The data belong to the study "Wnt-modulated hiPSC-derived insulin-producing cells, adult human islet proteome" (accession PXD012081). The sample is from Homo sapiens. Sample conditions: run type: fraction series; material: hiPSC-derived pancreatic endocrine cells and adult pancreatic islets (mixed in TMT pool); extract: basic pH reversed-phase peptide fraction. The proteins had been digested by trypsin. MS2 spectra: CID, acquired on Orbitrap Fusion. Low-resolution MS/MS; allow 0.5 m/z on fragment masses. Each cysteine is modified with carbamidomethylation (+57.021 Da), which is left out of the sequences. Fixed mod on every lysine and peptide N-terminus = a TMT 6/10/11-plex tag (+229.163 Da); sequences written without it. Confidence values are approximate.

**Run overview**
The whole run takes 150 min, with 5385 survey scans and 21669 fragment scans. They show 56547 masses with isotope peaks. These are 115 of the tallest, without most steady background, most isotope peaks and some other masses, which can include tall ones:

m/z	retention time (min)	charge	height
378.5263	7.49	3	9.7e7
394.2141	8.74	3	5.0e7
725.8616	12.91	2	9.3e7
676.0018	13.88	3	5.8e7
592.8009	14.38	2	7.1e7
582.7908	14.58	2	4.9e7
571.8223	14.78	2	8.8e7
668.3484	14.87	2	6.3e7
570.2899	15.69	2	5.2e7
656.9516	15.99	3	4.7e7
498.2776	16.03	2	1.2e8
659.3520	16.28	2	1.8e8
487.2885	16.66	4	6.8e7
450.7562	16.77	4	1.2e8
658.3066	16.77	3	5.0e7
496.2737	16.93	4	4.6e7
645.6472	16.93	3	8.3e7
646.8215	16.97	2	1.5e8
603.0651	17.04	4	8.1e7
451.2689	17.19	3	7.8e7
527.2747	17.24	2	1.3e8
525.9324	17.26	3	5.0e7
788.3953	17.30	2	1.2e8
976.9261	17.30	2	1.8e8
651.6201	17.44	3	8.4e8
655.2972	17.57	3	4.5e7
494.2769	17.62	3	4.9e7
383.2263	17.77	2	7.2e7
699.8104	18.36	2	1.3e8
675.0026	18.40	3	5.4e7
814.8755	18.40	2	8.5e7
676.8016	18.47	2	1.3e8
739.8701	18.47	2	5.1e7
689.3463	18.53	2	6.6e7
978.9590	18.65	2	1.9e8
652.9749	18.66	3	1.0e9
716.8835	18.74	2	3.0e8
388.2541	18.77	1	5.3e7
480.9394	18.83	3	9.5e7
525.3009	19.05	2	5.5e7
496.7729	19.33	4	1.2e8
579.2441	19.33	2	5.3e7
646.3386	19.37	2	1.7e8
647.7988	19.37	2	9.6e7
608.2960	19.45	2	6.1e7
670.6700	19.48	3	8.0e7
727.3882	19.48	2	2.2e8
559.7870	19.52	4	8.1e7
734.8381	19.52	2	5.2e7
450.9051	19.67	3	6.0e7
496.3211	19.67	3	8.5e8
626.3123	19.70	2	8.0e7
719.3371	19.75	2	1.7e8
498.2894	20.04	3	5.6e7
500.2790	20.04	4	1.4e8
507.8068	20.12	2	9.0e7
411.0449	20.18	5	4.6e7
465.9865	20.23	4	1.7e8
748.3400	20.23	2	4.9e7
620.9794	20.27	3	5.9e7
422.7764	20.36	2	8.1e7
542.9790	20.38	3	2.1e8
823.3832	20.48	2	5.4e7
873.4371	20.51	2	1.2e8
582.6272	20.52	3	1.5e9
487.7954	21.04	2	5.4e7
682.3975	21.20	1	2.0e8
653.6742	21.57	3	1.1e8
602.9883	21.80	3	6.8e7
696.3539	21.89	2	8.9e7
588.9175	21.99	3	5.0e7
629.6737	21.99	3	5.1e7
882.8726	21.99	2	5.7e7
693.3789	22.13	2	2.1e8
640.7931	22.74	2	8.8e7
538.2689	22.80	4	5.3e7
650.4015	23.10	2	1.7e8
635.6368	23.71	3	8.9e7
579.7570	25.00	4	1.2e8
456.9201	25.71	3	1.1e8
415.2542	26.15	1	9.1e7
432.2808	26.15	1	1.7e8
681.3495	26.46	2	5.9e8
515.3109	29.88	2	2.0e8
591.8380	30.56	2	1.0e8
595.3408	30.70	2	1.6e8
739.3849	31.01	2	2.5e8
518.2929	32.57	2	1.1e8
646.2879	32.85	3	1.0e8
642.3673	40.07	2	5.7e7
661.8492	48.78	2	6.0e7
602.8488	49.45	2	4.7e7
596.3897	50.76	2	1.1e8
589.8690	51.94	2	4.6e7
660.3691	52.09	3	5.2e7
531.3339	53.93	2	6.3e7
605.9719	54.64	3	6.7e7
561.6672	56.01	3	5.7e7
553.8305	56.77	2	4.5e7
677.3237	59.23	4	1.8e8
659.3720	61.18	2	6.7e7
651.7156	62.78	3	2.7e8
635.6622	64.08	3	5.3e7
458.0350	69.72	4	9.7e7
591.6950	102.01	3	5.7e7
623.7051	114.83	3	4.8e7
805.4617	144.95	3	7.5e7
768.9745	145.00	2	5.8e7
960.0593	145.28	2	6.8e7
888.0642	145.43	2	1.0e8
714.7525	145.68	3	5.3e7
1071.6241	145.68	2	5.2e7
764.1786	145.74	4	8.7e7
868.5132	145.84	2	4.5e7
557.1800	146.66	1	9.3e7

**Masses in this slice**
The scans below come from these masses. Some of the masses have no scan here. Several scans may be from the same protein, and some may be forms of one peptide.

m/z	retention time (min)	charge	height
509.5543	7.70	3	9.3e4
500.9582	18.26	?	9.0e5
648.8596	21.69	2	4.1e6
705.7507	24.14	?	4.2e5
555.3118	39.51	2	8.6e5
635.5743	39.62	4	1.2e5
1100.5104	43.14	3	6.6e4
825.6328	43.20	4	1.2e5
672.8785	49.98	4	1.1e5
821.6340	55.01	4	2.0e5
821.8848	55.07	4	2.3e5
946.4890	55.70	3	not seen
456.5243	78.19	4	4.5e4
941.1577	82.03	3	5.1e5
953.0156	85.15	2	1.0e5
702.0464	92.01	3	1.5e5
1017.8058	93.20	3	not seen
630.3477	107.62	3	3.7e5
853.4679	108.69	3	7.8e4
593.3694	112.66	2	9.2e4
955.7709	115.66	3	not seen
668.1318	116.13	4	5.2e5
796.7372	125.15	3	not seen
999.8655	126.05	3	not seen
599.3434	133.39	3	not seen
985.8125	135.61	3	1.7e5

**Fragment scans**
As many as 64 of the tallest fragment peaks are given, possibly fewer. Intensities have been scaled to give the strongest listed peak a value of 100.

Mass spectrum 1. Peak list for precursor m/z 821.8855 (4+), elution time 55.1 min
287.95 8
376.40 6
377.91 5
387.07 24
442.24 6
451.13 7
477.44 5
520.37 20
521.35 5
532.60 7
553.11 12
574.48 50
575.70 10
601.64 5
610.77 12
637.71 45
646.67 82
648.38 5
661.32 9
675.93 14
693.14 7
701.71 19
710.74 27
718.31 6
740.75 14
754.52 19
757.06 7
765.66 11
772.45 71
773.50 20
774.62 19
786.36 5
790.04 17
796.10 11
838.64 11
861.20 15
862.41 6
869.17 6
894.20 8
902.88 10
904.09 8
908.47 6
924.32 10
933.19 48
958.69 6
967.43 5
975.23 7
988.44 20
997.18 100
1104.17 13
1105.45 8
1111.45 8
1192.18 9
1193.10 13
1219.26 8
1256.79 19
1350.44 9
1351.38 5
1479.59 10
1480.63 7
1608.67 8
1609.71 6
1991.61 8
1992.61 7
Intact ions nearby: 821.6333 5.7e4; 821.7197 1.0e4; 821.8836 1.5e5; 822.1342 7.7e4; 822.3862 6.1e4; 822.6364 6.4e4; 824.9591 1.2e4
Best candidate: GSGTEEANEDMEEQQQPMYQPTPTK at M+1 (confidence 65%) / GSGTEEAN[Deamidated]EDMEEQQQPMYQPTPTK (confidence 30%)
A deamidated peptide is hard to tell from a heavier isotope of the unmodified one.
Explained peaks (best match):
  997.18 b16²⁺
  646.67 y9²⁺
  772.45 y5
  574.48 y3
  933.19 b15²⁺
  710.74 y10²⁺
  773.50 y5 isotope
  1256.79 b20²⁺
  790.04 b6
  861.20 b7
  675.93 b11²⁺
  740.75 b12²⁺
  1104.17 b9
  796.10 b13-H2O²⁺ or b13-NH3²⁺
  838.64 y12²⁺
  1479.59 b12
  902.88 y13²⁺
  924.32 b15-H2O²⁺ or b15-NH3²⁺
  1350.44 b11
  661.32 b5
  1192.18 b19²⁺
  1608.67 b13
  1219.26 b10
  975.23 b8
  1480.63 b12 isotope
  1609.71 b13 isotope
  967.43 y14²⁺
  1351.38 b11 isotope

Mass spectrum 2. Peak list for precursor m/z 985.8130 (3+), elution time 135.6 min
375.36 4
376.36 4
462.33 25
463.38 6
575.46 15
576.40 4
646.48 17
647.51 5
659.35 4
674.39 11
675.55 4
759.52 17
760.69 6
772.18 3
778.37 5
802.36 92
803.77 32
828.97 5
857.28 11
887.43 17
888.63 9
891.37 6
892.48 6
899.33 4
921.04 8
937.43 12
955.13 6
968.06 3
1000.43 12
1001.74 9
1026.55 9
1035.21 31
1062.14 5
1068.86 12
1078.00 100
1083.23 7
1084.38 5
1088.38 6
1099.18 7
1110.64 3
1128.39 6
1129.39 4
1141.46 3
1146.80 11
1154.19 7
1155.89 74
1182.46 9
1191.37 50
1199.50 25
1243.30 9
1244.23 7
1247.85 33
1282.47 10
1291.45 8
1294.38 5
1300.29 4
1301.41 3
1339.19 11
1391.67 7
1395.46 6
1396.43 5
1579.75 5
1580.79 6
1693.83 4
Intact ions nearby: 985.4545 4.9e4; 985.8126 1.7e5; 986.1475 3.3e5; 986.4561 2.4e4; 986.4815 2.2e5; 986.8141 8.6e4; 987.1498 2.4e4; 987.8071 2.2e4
Best candidate: EEADQPPSCGPEDDAQLQLALSLSR (confidence 99%)
Explained peaks:
  1078.00 y20²⁺
  802.36 b5
  1155.89 b19²⁺
  1191.37 b20²⁺
  1247.85 b21²⁺
  1035.21 b17²⁺
  1199.50 y22²⁺ or y11
  462.33 y4
  759.52 y7
  887.43 y8
  646.48 y6
  575.46 y5
  1000.43 y9
  1068.86 y20-H2O²⁺
  937.43 y17²⁺
  674.39 b4
  1146.80 b19-H2O²⁺
  857.28 y16²⁺
  1282.47 b10-H2O or b22-H2O²⁺
  1291.45 b22²⁺
  1099.18 b18²⁺
  760.69 y7 isotope
  463.38 y4 isotope
  647.51 y6 isotope
  576.40 y5 isotope
  375.36 y3
  675.55 b4 isotope
  899.33 b6
  1110.64 y10-H2O
  1141.46 y21²⁺

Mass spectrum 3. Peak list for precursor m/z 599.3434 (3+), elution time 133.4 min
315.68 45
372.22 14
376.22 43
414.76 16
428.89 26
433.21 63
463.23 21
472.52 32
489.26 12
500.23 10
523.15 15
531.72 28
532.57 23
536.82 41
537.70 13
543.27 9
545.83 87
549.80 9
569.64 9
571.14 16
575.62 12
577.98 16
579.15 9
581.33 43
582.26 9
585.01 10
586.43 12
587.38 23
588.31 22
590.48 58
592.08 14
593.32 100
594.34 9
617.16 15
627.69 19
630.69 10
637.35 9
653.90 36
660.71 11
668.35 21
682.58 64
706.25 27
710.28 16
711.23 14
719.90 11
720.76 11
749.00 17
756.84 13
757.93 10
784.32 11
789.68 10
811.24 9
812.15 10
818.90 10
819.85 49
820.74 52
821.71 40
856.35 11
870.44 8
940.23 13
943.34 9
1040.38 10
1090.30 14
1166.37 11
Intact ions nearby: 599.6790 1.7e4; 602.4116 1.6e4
Best candidate: REDLISFLCGK (confidence 99%)
Explained peaks:
  593.32 y3
  545.83 b7²⁺
  682.58 b9²⁺
  433.21 y2
  315.68 b3²⁺
  376.22 y1
  536.82 b7-H2O²⁺
  472.52 b6²⁺
  706.25 y4 or y10²⁺
  428.89 b5²⁺
  372.22 b4²⁺
  856.35 b5
  594.34 y3 isotope
  943.34 b6

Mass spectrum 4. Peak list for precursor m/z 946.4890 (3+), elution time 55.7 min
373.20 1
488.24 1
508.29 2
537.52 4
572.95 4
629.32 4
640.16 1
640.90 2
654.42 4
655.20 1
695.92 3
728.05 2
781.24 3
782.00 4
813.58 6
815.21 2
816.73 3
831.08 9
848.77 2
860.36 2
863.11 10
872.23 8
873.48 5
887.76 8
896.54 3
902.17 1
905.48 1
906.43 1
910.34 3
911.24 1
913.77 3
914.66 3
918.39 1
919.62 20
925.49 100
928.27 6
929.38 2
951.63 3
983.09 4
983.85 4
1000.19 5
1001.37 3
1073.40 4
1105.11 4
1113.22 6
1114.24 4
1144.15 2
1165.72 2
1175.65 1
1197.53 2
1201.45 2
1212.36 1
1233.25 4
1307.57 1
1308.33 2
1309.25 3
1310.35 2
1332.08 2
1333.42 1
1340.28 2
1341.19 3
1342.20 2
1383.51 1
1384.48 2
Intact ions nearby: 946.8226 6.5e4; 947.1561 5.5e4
Best candidate: EEVKEAYM[Oxidation]GNVLQGGEGQAPTR (confidence 99%)
Explained peaks:
  919.62 b12²⁺
  863.11 b11²⁺
  872.23 y9
  1000.19 y10
  1105.11 b16²⁺
  629.32 y6
  1073.40 b5
  1001.37 y10 isotope
  1332.08 b21²⁺
  1197.53 b18²⁺
  1383.51 y14

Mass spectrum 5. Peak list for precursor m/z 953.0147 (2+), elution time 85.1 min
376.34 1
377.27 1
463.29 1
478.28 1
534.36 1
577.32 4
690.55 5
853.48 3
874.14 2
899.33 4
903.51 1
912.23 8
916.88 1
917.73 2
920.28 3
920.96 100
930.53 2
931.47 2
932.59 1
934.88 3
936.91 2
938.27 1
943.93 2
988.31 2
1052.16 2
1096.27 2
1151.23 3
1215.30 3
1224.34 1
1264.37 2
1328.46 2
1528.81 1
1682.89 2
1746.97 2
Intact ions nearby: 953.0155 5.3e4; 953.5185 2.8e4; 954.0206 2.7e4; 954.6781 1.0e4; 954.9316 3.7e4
Best candidate: FTVIYNEQM[Oxidation]ASK (confidence 99%)
Explained peaks:
  690.55 b4
  577.32 b3
  1215.30 y8
  853.48 b5
  920.28 y6-H2O
  1328.46 y9
  1096.27 b7
  463.29 y2

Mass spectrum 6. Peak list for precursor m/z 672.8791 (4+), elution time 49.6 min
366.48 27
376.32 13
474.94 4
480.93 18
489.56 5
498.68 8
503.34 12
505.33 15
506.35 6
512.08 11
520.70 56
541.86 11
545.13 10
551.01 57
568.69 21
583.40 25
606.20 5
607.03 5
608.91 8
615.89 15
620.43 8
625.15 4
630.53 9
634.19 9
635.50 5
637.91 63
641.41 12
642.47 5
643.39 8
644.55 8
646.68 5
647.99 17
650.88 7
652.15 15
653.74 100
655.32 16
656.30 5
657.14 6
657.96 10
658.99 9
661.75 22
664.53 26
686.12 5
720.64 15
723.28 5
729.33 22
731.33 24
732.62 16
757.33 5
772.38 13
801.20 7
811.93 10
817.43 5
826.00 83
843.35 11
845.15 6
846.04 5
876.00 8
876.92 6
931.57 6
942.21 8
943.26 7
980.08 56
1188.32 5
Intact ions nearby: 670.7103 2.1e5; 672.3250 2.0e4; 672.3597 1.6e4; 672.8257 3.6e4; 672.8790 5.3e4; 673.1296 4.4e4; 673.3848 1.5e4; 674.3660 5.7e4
Best candidate: DAGTLNHGSKPLPPNPEEK (confidence 99%)
Explained peaks:
  653.74 b15³⁺
  551.01 b12³⁺
  520.70 y7²⁺
  366.48 y4²⁺
  731.33 y4
  480.93 b10³⁺
  505.33 y2
  720.64 b10²⁺
  376.32 y1
  541.86 b9²⁺
  634.19 y3
  876.00 y12²⁺
  506.35 y2 isotope

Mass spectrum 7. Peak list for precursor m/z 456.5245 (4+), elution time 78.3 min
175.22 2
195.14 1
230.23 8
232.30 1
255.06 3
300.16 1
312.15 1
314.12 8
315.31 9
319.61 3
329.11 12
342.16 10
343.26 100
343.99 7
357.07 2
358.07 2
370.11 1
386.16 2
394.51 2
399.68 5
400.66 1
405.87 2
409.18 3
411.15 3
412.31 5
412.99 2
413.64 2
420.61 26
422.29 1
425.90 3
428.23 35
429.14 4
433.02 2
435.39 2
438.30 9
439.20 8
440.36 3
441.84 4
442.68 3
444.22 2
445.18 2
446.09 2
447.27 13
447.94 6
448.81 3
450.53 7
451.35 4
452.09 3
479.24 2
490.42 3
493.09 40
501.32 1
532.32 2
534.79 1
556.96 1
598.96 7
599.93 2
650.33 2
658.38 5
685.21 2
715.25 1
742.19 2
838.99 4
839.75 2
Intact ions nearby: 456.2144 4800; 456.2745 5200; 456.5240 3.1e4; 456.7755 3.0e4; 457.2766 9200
Best candidate: FIHKPGSYIFR (confidence 98%)
Explained peaks:
  343.26 y5²⁺
  493.09 b4²⁺
  420.61 y7²⁺
  314.12 b3²⁺
  598.96 y8²⁺
  490.42 b2
  435.39 y3

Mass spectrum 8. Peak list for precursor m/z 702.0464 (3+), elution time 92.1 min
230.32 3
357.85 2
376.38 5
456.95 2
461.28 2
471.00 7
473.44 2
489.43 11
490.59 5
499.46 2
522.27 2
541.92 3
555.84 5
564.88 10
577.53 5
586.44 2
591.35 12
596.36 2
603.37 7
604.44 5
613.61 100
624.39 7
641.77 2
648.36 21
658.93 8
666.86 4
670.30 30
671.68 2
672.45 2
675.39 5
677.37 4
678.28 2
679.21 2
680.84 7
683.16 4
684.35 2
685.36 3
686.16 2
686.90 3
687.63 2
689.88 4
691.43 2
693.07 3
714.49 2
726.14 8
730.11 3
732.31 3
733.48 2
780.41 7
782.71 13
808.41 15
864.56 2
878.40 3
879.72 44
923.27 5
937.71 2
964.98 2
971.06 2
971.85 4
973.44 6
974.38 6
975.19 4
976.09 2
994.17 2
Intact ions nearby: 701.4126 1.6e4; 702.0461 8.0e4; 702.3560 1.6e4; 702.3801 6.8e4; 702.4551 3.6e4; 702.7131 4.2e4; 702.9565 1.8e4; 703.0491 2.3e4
Best candidate: ACPRPEGLN[Deamidated]FQDLK (confidence 98%)
Explained peaks:
  613.61 b9²⁺
  879.72 y5
  808.41 b12²⁺
  489.43 y2
  376.38 y1
  555.84 b8²⁺
  586.44 y3-H2O

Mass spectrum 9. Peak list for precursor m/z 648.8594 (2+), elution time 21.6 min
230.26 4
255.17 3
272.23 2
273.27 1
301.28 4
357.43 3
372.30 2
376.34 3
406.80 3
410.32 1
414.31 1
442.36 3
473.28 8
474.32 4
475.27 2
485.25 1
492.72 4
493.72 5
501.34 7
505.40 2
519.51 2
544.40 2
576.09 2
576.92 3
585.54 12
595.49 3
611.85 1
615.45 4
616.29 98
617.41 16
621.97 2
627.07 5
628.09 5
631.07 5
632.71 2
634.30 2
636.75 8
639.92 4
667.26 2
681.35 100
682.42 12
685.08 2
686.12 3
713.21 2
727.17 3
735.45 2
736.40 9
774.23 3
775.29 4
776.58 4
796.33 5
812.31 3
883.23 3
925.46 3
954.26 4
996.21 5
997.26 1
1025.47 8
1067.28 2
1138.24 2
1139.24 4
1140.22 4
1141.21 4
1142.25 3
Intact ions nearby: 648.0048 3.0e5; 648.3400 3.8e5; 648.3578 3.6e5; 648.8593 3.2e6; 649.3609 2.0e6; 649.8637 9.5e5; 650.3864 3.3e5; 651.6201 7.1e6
Best candidate: AAEDPVAAAPR (confidence 99%)
Explained peaks:
  681.35 y7
  616.29 b4
  617.41 b4 isotope
  682.42 y7 isotope
  1025.47 b9
  473.28 a3
  501.34 b3
  796.33 y8
  639.92 prec-H2O²⁺
  301.28 b1
  954.26 b8
  255.17 y2-NH3
  883.23 b7
  925.46 y9
  812.31 b6
  372.30 b2

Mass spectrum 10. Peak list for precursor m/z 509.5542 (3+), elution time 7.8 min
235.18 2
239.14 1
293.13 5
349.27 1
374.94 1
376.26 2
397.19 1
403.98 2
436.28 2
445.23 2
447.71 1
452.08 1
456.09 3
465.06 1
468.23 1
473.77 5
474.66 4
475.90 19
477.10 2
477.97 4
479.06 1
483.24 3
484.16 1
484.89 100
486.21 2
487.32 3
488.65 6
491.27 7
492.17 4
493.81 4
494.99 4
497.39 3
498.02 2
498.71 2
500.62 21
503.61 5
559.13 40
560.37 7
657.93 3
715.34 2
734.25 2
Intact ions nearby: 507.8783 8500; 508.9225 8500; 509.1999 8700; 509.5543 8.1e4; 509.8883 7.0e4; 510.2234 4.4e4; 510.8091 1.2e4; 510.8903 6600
Best candidate: no confident match

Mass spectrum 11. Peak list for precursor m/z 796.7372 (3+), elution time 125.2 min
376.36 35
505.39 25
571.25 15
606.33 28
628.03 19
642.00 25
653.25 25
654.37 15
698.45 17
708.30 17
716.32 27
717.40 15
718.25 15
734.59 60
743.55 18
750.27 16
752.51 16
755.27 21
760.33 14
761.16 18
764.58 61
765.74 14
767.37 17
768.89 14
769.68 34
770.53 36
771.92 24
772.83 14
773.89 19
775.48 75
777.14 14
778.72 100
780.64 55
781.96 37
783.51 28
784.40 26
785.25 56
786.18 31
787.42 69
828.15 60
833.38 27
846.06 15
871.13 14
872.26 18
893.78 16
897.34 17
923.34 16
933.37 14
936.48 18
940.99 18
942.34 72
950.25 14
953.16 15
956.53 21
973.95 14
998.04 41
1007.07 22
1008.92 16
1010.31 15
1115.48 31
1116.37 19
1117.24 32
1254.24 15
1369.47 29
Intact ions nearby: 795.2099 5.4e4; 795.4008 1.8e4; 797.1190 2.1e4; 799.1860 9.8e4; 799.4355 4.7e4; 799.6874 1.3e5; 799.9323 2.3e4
Best candidate: ELVND[Dehydrated]DEDIDWVQTEK (confidence 40%) / ELVNDD[Dehydrated]EDIDWVQTEK (confidence 25%) / E[Dehydrated]LVNDDEDIDWVQTEK (confidence 10%) / ELVNDDED[Dehydrated]IDWVQTEK (confidence 5%)
These differ only in where the modification sits.
Explained peaks (best match):
  778.72 b11²⁺
  942.34 b14²⁺
  828.15 b12²⁺
  734.59 y4
  998.04 b15-H2O²⁺
  376.36 y1
  1369.47 b10
  606.33 y3
  833.38 y5
  716.32 y4-H2O
  505.39 y2
  628.03 b9²⁺
  897.34 b6
  571.25 b3 or b8²⁺
  717.40 y4-H2O isotope
  933.37 b14-H2O²⁺

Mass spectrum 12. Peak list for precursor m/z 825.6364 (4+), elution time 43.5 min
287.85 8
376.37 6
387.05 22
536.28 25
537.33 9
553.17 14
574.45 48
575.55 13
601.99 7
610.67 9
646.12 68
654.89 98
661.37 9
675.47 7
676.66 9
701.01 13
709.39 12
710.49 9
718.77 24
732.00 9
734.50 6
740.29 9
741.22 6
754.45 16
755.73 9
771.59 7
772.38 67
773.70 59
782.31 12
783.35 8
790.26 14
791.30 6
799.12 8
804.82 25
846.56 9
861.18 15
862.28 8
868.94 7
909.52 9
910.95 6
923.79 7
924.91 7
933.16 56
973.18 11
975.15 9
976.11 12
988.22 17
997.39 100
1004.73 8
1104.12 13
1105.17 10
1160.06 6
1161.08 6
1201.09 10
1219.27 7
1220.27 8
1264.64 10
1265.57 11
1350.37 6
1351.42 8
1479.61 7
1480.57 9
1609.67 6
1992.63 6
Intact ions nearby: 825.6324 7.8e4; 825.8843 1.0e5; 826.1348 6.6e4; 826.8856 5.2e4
Best candidate: GSGTEEANEDMEEQQQPM[Oxidation]YQPTPTK (confidence 99%)
Explained peaks:
  997.39 b16²⁺
  772.38 y5
  933.16 b15²⁺
  574.45 y3
  804.82 b13²⁺
  718.77 y10²⁺
  754.45 y5-H2O
  861.18 b7
  790.26 b6
  575.55 y3 isotope
  782.31 y11²⁺
  1264.64 b20²⁺
  740.29 b12²⁺
  975.15 b8 or y14²⁺
  661.37 b5
  846.56 y12²⁺
  862.28 b7 isotope
  287.85 y3²⁺
  1220.27 y18²⁺
  1479.61 b12
  868.94 b14²⁺
  1219.27 b10
  675.47 y4
  923.79 b15-H2O²⁺
  1350.37 b11
  376.37 y1
  910.95 y13²⁺
  791.30 b6 isotope
  1992.63 b16

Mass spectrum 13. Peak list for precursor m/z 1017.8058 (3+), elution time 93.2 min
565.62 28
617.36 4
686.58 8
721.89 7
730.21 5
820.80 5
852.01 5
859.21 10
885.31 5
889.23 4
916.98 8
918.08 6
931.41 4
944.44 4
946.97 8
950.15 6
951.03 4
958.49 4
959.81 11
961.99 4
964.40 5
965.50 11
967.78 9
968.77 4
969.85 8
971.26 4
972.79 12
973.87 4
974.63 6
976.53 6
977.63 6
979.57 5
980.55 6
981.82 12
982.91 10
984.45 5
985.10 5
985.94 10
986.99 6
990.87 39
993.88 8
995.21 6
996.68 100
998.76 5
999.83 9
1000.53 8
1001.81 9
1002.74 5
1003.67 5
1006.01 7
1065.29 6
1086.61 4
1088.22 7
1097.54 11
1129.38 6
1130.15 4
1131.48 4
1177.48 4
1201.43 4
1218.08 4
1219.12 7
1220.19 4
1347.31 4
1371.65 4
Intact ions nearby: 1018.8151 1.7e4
Best candidate: ELRETVGDLEAM[Oxidation]NEMNDELQENAR (confidence 85%)
Explained peaks:
  565.62 b8²⁺
  1097.54 y19²⁺
  859.21 y7
  916.98 b14²⁺
  1129.38 b8
  730.21 y6
  1371.65 b10

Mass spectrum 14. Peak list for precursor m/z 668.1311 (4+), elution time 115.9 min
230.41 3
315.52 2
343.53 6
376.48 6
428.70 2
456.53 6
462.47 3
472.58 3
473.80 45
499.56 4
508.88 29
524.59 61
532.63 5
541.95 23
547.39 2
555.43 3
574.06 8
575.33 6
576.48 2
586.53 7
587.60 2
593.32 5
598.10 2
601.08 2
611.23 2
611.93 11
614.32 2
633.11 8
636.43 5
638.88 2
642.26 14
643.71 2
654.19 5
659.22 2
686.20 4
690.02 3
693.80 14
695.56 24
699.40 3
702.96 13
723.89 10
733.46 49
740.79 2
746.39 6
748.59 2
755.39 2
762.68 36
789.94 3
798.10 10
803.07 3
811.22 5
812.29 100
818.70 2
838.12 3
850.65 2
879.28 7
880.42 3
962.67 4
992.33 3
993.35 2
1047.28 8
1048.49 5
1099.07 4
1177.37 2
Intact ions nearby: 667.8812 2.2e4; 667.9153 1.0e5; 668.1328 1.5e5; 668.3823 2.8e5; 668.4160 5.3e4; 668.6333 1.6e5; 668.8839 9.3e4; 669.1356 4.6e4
Best candidate: LIGNESKGEHVPGFCLPK (confidence 99%)
Explained peaks:
  812.29 b11²⁺
  524.59 y7²⁺
  733.46 b16³⁺
  473.80 y2
  762.68 b10²⁺
  508.88 b10³⁺
  695.56 b15³⁺
  541.95 b11³⁺
  693.80 b9²⁺
  642.26 b14³⁺ or y9²⁺
  586.53 y3
  343.53 b1
  376.48 y1
  456.53 b2
  962.67 b14²⁺
  601.08 b7²⁺
  315.52 a1
  587.60 y3 isotope

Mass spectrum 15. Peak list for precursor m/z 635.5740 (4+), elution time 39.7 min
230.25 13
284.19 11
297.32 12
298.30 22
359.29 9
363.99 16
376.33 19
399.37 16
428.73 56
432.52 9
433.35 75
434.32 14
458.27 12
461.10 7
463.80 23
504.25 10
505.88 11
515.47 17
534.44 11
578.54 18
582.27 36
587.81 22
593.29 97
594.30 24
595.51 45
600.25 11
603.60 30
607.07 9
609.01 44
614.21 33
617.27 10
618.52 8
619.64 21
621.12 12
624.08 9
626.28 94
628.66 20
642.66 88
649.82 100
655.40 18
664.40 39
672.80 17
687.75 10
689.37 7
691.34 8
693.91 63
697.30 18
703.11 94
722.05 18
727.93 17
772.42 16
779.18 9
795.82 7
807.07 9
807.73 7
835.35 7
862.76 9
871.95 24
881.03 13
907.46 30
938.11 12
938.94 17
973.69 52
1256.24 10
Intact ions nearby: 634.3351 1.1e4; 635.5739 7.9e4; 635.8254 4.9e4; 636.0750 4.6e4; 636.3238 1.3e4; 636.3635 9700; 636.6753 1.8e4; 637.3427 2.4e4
Best candidate: EVHMAEKPYGCDACGK (confidence 99%)
Explained peaks:
  649.82 b13³⁺
  593.29 y3
  703.11 b14³⁺
  626.28 b12³⁺
  642.66 b7²⁺
  433.35 y2
  595.51 b3
  664.40 y4
  907.46 y12²⁺
  594.30 y3 isotope
  871.95 y11²⁺ or b11-H2O²⁺
  463.80 b6²⁺
  298.30 b3²⁺
  376.33 y1
  727.93 y15³⁺
  938.94 b12²⁺
  399.37 b5²⁺
  363.99 b4²⁺
  772.42 b9²⁺
  434.32 y2 isotope
  881.03 b11²⁺
  458.27 b2
  297.32 y3²⁺
  359.29 b1
  691.34 b8²⁺
  461.10 b8³⁺
  807.73 y10²⁺

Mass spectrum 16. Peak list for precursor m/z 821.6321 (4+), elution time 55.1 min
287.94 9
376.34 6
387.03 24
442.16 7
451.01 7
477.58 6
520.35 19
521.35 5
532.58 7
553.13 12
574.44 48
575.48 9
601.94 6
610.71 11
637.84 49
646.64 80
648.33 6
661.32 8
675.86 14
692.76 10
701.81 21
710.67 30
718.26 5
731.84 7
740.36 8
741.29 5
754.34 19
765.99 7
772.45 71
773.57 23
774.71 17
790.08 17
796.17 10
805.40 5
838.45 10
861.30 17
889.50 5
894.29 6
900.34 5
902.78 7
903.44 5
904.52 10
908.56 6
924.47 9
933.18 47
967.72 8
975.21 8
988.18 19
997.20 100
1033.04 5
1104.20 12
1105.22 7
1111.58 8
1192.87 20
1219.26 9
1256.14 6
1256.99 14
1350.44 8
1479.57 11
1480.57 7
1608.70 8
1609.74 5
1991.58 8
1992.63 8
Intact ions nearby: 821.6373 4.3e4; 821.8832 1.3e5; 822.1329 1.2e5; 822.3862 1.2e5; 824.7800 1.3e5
Compared with scan 12, the neutral mass is about 16.02 Da lighter. The peaks in common include scan 12's b12, b12²⁺, b15²⁺, b16²⁺, y1, y3, y3²⁺ and y5. Moved by the same mass, divided by the ion's charge: scan 12's b20²⁺ to 1256.99, y10²⁺ to 710.67, y12²⁺ to 838.45, y13²⁺ to 902.78.
Best candidate: GSGTEEANEDMEEQQQPMYQPTPTK (confidence 99%)
Explained peaks:
  997.20 b16²⁺
  646.64 y9²⁺
  772.45 y5
  574.44 y3
  933.18 b15²⁺
  710.67 y10²⁺
  387.03 y5²⁺
  773.57 y5 isotope
  1192.87 b19²⁺
  988.18 b16-H2O²⁺
  754.34 y5-H2O
  861.30 b7
  1256.99 b20²⁺
  675.86 b11²⁺
  1479.57 b12
  838.45 y12²⁺
  575.48 y3 isotope
  1219.26 b10
  287.94 y3²⁺
  975.21 b8
  661.32 b5
  1608.70 b13
  740.36 b12²⁺
  967.72 y14²⁺
  1350.44 b11
  1480.57 b12 isotope
  451.01 y6²⁺
  902.78 y13²⁺
  376.34 y1
  1609.74 b13 isotope
  1033.04 y15²⁺
  900.34 y6

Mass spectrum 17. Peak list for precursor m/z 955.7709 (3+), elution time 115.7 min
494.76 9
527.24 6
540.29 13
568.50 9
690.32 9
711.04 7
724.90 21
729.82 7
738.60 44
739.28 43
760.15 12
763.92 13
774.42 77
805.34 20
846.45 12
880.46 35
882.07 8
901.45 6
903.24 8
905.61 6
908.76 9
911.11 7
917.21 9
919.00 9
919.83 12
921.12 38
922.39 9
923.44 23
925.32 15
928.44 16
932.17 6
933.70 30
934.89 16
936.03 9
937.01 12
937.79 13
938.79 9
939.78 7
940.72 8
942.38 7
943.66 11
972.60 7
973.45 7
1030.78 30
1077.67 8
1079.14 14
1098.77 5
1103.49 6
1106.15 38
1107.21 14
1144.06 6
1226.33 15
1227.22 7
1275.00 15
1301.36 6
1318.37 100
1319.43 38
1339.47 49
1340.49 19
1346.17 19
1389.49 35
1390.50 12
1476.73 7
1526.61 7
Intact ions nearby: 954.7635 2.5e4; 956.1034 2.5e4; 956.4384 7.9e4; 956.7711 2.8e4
Best candidate: SPLYDNCFLHAPDGQPLCTCDR (confidence 99%)
Explained peaks:
  1318.37 y11
  774.42 b11²⁺
  1339.47 b9
  738.60 b10²⁺
  1106.15 y9
  1319.43 y11 isotope
  921.12 y7
  880.46 b13²⁺
  1389.49 y12
  1030.78 y17²⁺
  805.34 b5
  1340.49 b9 isotope
  1346.17 b21²⁺
  1226.33 b8 or y20²⁺
  1275.00 y21²⁺
  1107.21 y9 isotope
  1079.14 b7 or y18-H2O²⁺
  540.29 b7²⁺
  763.92 y13²⁺
  1390.50 y12 isotope
  690.32 b4
  908.76 b14²⁺
  903.24 y7-H2O
  1526.61 y13
  711.04 y5
  1476.73 b10
  527.24 b3
  1301.36 y11-NH3

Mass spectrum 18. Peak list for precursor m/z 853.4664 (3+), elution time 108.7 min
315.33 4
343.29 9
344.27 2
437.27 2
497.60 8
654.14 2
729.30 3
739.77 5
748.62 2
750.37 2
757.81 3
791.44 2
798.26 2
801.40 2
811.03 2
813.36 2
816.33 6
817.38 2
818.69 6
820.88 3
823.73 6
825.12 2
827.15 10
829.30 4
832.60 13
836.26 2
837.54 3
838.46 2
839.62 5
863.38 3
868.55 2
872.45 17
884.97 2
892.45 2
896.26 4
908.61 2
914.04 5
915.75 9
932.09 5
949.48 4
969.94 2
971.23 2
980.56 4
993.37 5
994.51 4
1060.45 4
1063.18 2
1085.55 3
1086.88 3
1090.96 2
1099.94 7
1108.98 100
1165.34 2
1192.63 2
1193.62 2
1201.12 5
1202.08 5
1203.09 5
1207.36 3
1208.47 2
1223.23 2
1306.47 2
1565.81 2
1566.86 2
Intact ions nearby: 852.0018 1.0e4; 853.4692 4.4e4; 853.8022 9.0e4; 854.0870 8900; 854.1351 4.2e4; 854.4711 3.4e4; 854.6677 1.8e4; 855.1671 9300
Best candidate: IPCESPPLEVVDTTASTKR (confidence 99%)
Explained peaks:
  1108.98 y18²⁺
  872.45 y14²⁺
  915.75 y15²⁺
  343.29 b1
  497.60 y7²⁺
  816.33 b5
  823.73 y13²⁺
  315.33 a1
  729.30 b4
  892.45 y6
  1192.63 b18²⁺
  817.38 b5 isotope
  1565.81 b12
  1566.86 b12 isotope

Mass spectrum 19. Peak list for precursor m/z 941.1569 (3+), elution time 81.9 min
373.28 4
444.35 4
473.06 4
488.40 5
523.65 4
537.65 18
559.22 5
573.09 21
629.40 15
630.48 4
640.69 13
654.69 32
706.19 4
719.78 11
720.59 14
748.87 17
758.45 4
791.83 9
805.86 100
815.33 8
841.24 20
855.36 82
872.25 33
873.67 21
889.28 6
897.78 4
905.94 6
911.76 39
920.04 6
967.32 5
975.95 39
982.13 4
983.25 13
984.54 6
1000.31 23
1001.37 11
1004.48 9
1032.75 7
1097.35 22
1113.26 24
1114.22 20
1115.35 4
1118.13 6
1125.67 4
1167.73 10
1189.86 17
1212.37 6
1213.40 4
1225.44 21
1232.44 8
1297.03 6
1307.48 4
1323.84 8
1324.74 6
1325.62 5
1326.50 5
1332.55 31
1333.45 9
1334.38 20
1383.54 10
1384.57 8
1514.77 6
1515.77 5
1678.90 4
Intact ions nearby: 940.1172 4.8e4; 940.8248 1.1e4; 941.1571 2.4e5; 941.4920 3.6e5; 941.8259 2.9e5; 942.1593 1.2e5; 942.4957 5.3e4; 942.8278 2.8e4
Compared with scan 4, the neutral mass is about 16.00 Da lighter. Recurring here: scan 4's y6, y9, y10 and y14. Shifted by that mass, divided by the ion's charge: that scan's b11²⁺ to 855.36, b12²⁺ to 911.76, b16²⁺ to 1097.35, b18²⁺ to 1189.86, b21²⁺ to 1323.84.
Best candidate: EEVKEAYMGNVLQGGEGQAPTR (confidence 99%)
Explained peaks:
  805.86 b10²⁺
  855.36 b11²⁺
  975.95 b13²⁺
  911.76 b12²⁺
  872.25 y9
  654.69 b7²⁺ or y13-H2O²⁺
  1113.26 y11
  1000.31 y10
  1097.35 b16²⁺
  573.09 b6²⁺
  1225.44 b19²⁺
  1114.22 y11 isotope
  537.65 b5²⁺
  1189.86 b18²⁺
  748.87 y15-H2O²⁺ or b9²⁺
  629.40 y6
  983.25 y10-NH3
  1001.37 y10 isotope
  719.78 b8²⁺
  1167.73 y20²⁺
  1383.54 y14
  1004.48 b14²⁺
  1323.84 b21²⁺
  1384.57 y14 isotope
  815.33 y8
  1032.75 b15²⁺
  1514.77 y15
  1212.37 y12
  1118.13 y19²⁺
  1515.77 y15 isotope
  559.22 a3
  630.48 y6 isotope
  1213.40 y12 isotope
  1125.67 b17²⁺
  373.28 y3
  1307.48 b7

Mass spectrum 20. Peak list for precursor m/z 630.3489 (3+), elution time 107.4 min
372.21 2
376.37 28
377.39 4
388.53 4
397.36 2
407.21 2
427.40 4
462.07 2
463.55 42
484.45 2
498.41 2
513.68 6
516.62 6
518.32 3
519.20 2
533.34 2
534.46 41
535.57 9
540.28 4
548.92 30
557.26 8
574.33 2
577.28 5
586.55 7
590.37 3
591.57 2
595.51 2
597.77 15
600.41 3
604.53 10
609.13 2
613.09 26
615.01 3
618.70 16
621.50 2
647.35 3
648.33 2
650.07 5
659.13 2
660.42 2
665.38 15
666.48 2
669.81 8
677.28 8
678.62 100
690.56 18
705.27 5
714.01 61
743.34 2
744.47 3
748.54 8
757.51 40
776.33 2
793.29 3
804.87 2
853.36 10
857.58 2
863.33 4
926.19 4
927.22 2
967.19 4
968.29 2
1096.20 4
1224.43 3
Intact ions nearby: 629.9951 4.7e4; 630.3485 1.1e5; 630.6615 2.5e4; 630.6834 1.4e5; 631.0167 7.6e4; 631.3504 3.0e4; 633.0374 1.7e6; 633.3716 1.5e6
Against scan 5, this peptide measures about 15.99 Da lighter. Recurring here: that scan's b4, b5 and y2.
Best candidate: FTVIYNEQMASK (confidence 99%)
Explained peaks:
  678.62 b9²⁺
  714.01 b10²⁺
  463.55 y2
  534.46 y3
  548.92 b7²⁺
  376.37 y1
  613.09 b8²⁺
  690.56 b4
  665.38 y4
  853.36 b5
  535.57 y3 isotope
  600.41 y8²⁺
  484.45 b6²⁺
  666.48 y4 isotope

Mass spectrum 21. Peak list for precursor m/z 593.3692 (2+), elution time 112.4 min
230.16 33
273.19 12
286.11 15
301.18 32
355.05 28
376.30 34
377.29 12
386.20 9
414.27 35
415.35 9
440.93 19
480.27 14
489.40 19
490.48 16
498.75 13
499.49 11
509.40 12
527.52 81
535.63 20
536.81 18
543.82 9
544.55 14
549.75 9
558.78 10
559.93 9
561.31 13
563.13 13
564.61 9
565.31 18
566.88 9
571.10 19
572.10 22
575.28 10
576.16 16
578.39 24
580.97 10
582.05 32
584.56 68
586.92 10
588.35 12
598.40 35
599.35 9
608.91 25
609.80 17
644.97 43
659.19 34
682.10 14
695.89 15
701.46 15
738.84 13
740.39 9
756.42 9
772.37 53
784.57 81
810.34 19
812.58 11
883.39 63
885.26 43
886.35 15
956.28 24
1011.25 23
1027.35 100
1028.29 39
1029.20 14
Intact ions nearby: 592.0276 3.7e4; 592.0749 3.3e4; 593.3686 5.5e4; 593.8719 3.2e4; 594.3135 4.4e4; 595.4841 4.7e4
Best candidate: ALLAWVQR (confidence 99%)
Explained peaks:
  527.52 b3
  784.57 b5
  584.56 prec-H2O²⁺
  883.39 b6
  772.37 y6
  885.26 y7
  414.27 b2
  598.40 b4
  659.19 y5
  301.18 b1
  886.35 y7 isotope
  273.19 a1
  588.35 y4
  509.40 b3-H2O
  386.20 a2
  415.35 b2 isotope
  599.35 b4 isotope

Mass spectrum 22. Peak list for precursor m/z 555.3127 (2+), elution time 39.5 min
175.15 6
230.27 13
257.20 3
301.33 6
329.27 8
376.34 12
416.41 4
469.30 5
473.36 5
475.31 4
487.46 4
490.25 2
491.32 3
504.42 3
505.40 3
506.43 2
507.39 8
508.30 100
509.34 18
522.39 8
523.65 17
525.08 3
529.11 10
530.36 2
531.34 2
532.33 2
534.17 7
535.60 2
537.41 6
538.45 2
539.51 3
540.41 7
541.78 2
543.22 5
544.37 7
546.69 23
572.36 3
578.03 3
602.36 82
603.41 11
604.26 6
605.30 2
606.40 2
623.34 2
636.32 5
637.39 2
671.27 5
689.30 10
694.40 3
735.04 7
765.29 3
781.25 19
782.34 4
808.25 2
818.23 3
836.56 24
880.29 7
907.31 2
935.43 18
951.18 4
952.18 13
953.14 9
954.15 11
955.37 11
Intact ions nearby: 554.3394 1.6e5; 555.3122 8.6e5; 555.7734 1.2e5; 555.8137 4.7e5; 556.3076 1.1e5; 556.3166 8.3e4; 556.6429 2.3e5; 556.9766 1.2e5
Best candidate: VSADSFVR (confidence 99%)
Explained peaks:
  508.30 y4
  602.36 b4
  836.56 b6
  781.25 y7
  509.34 y4 isotope
  935.43 b7
  603.41 b4 isotope
  689.30 b5
  329.27 b1
  175.15 y1
  301.33 a1
  469.30 b3-H2O
  671.27 b5-H2O
  487.46 b3
  416.41 b2
  782.34 y7 isotope
  694.40 y6
  257.20 y2-NH3
  491.32 y4-NH3
  490.25 y4-H2O
  623.34 y5

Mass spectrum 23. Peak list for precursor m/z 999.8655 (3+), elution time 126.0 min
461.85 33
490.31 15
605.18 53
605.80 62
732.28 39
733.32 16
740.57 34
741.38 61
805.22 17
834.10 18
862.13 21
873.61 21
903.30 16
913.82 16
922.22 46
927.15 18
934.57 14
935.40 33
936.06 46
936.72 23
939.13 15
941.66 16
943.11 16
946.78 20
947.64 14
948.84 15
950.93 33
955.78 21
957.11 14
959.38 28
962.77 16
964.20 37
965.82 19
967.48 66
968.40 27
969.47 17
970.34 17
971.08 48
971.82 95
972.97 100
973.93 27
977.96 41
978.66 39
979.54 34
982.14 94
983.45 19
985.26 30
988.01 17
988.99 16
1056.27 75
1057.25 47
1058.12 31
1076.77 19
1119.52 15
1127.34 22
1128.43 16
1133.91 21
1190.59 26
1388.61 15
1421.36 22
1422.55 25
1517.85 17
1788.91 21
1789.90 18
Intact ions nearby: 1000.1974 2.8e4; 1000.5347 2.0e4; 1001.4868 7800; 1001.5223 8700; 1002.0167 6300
Best candidate: YGKDATN[Deamidated]VGDEGGFAPNILENK (confidence 90%)
Explained peaks:
  971.82 b15²⁺
  1056.27 y7
  605.18 b7²⁺
  1057.25 y7 isotope
  936.06 b14²⁺
  922.22 b4
  732.28 y4
  740.57 b10²⁺
  461.85 b4²⁺
  959.38 y6
  1190.59 b19²⁺
  1127.34 y8
  1788.91 y15
  1133.91 b18²⁺
  862.13 b13²⁺
  1076.77 b17²⁺
  1789.90 y15 isotope
  834.10 b12²⁺
  1517.85 y12
  805.22 b11²⁺
  1128.43 y8 isotope
  733.32 y4 isotope
  962.77 b15-NH3²⁺ or b15-H2O²⁺
  1388.61 y11
  490.31 y2

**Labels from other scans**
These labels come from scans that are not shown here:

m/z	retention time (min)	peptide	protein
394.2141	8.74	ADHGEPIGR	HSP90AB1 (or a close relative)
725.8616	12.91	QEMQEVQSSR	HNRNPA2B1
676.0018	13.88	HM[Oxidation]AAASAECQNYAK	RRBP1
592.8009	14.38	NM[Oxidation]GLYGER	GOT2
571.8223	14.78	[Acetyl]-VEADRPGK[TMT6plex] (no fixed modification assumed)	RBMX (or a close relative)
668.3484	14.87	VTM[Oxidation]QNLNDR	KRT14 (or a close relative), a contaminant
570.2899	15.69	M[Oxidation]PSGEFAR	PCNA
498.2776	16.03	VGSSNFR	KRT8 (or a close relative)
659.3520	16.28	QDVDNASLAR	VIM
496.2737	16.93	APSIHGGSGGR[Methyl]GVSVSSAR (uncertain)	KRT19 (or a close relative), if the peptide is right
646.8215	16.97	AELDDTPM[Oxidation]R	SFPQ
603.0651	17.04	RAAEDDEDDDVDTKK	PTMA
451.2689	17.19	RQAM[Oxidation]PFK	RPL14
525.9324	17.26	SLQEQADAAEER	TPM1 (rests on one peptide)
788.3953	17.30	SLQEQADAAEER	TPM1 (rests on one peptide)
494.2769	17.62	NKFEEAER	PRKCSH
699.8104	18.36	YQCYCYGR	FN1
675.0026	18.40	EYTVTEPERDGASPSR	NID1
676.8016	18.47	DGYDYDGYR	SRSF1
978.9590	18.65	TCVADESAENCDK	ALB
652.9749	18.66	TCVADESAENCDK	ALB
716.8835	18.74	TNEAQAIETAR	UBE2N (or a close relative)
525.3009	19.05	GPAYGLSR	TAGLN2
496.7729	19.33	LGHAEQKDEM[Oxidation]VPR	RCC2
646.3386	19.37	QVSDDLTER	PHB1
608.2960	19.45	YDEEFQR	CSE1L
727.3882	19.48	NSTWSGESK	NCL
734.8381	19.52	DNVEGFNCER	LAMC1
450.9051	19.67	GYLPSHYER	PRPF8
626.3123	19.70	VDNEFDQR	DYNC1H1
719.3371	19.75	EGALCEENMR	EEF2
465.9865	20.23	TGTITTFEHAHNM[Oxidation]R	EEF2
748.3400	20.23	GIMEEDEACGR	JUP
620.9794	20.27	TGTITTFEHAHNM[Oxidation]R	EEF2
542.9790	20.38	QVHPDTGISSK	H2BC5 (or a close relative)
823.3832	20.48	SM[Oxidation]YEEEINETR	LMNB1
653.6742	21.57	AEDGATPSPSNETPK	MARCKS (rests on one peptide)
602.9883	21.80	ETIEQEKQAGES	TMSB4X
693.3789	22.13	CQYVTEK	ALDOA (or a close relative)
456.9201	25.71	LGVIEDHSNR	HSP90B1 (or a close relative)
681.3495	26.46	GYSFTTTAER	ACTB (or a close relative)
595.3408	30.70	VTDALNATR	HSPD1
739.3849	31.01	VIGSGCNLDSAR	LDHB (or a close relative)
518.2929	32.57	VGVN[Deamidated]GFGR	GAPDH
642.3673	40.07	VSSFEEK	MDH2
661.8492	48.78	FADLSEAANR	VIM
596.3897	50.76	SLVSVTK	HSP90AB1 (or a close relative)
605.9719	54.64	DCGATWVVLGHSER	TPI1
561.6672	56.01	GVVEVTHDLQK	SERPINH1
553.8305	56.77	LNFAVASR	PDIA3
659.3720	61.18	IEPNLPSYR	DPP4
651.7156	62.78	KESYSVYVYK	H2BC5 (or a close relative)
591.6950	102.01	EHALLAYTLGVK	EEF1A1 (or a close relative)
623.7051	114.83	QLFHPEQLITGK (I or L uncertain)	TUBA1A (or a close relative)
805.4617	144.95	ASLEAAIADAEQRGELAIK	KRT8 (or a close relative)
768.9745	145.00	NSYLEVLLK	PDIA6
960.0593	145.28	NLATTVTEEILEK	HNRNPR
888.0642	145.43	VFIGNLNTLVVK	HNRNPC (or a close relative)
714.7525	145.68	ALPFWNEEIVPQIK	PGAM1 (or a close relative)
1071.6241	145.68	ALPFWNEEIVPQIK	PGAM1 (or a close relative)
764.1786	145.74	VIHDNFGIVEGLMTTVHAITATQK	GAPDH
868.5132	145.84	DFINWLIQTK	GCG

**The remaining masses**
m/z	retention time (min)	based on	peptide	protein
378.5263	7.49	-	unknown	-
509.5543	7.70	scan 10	unknown	-
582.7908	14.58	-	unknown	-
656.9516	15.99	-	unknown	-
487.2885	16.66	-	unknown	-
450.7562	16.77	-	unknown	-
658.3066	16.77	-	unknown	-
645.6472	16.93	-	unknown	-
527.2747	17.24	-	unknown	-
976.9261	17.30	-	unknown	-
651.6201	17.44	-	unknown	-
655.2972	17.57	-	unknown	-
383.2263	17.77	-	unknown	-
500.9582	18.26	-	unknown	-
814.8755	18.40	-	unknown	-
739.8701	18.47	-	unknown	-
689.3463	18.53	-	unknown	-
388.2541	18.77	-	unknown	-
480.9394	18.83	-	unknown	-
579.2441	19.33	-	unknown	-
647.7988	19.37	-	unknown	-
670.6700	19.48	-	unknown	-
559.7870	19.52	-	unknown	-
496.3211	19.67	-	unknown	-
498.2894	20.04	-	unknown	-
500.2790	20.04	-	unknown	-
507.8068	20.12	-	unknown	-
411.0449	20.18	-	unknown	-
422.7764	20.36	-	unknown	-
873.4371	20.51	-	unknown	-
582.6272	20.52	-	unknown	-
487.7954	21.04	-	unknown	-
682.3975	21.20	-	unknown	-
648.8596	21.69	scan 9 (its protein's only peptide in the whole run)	AAEDPVAAAPR	IDUA (rests on one peptide)
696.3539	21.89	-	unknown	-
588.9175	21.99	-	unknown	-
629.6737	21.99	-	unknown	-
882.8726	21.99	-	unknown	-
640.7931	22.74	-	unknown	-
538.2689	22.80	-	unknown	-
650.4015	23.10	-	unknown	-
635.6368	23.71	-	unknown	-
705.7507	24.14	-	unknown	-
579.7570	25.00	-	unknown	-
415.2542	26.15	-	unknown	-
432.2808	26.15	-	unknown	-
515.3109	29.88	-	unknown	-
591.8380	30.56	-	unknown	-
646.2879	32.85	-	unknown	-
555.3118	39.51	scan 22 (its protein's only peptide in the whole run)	VSADSFVR	GINS2 (rests on one peptide)
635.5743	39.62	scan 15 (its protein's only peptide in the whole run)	EVHMAEKPYGCDACGK	ZNF865 (rests on one peptide)
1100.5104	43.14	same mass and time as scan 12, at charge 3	GSGTEEANEDMEEQQQPM[Oxidation]YQPTPTK	SLC7A8
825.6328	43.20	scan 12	GSGTEEANEDMEEQQQPM[Oxidation]YQPTPTK	SLC7A8
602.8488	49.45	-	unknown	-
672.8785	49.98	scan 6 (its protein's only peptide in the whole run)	DAGTLNHGSKPLPPNPEEK	PAK1 (rests on one peptide)
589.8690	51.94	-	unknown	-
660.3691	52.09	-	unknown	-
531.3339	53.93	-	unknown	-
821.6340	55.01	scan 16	GSGTEEANEDMEEQQQPMYQPTPTK	SLC7A8
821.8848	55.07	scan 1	GSGTEEANEDMEEQQQPMYQPTPTK at M+1 (uncertain)	SLC7A8
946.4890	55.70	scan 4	EEVKEAYM[Oxidation]GNVLQGGEGQAPTR	ACAT1
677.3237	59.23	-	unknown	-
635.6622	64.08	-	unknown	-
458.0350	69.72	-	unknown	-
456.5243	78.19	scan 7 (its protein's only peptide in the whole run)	FIHKPGSYIFR	CBL (rests on one peptide)
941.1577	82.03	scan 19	EEVKEAYMGNVLQGGEGQAPTR	ACAT1
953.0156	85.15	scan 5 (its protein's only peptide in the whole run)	FTVIYNEQM[Oxidation]ASK	TMT1A (rests on one peptide)
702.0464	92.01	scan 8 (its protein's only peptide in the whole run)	ACPRPEGLN[Deamidated]FQDLK	RPA2 (rests on one peptide)
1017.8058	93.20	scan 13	ELRETVGDLEAM[Oxidation]NEMNDELQENAR	DCTN1
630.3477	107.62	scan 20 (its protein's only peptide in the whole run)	FTVIYNEQMASK	TMT1A (rests on one peptide)
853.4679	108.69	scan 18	IPCESPPLEVVDTTASTKR	MKI67
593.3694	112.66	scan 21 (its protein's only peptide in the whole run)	ALLAWVQR	CLMN (rests on one peptide)
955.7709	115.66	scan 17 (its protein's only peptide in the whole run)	SPLYDNCFLHAPDGQPLCTCDR	EXD2 (rests on one peptide)
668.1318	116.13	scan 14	LIGNESKGEHVPGFCLPK	GCN1
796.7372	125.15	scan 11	ELVND[Dehydrated]DEDIDWVQTEK (only a guess)	PRKCI, if the peptide is right
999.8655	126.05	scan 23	YGKDATN[Deamidated]VGDEGGFAPNILENK	ENO1
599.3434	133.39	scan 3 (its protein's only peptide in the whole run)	REDLISFLCGK	HAPSTR1 (or a close relative) (rests on one peptide)
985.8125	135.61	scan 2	EEADQPPSCGPEDDAQLQLALSLSR	EPN1
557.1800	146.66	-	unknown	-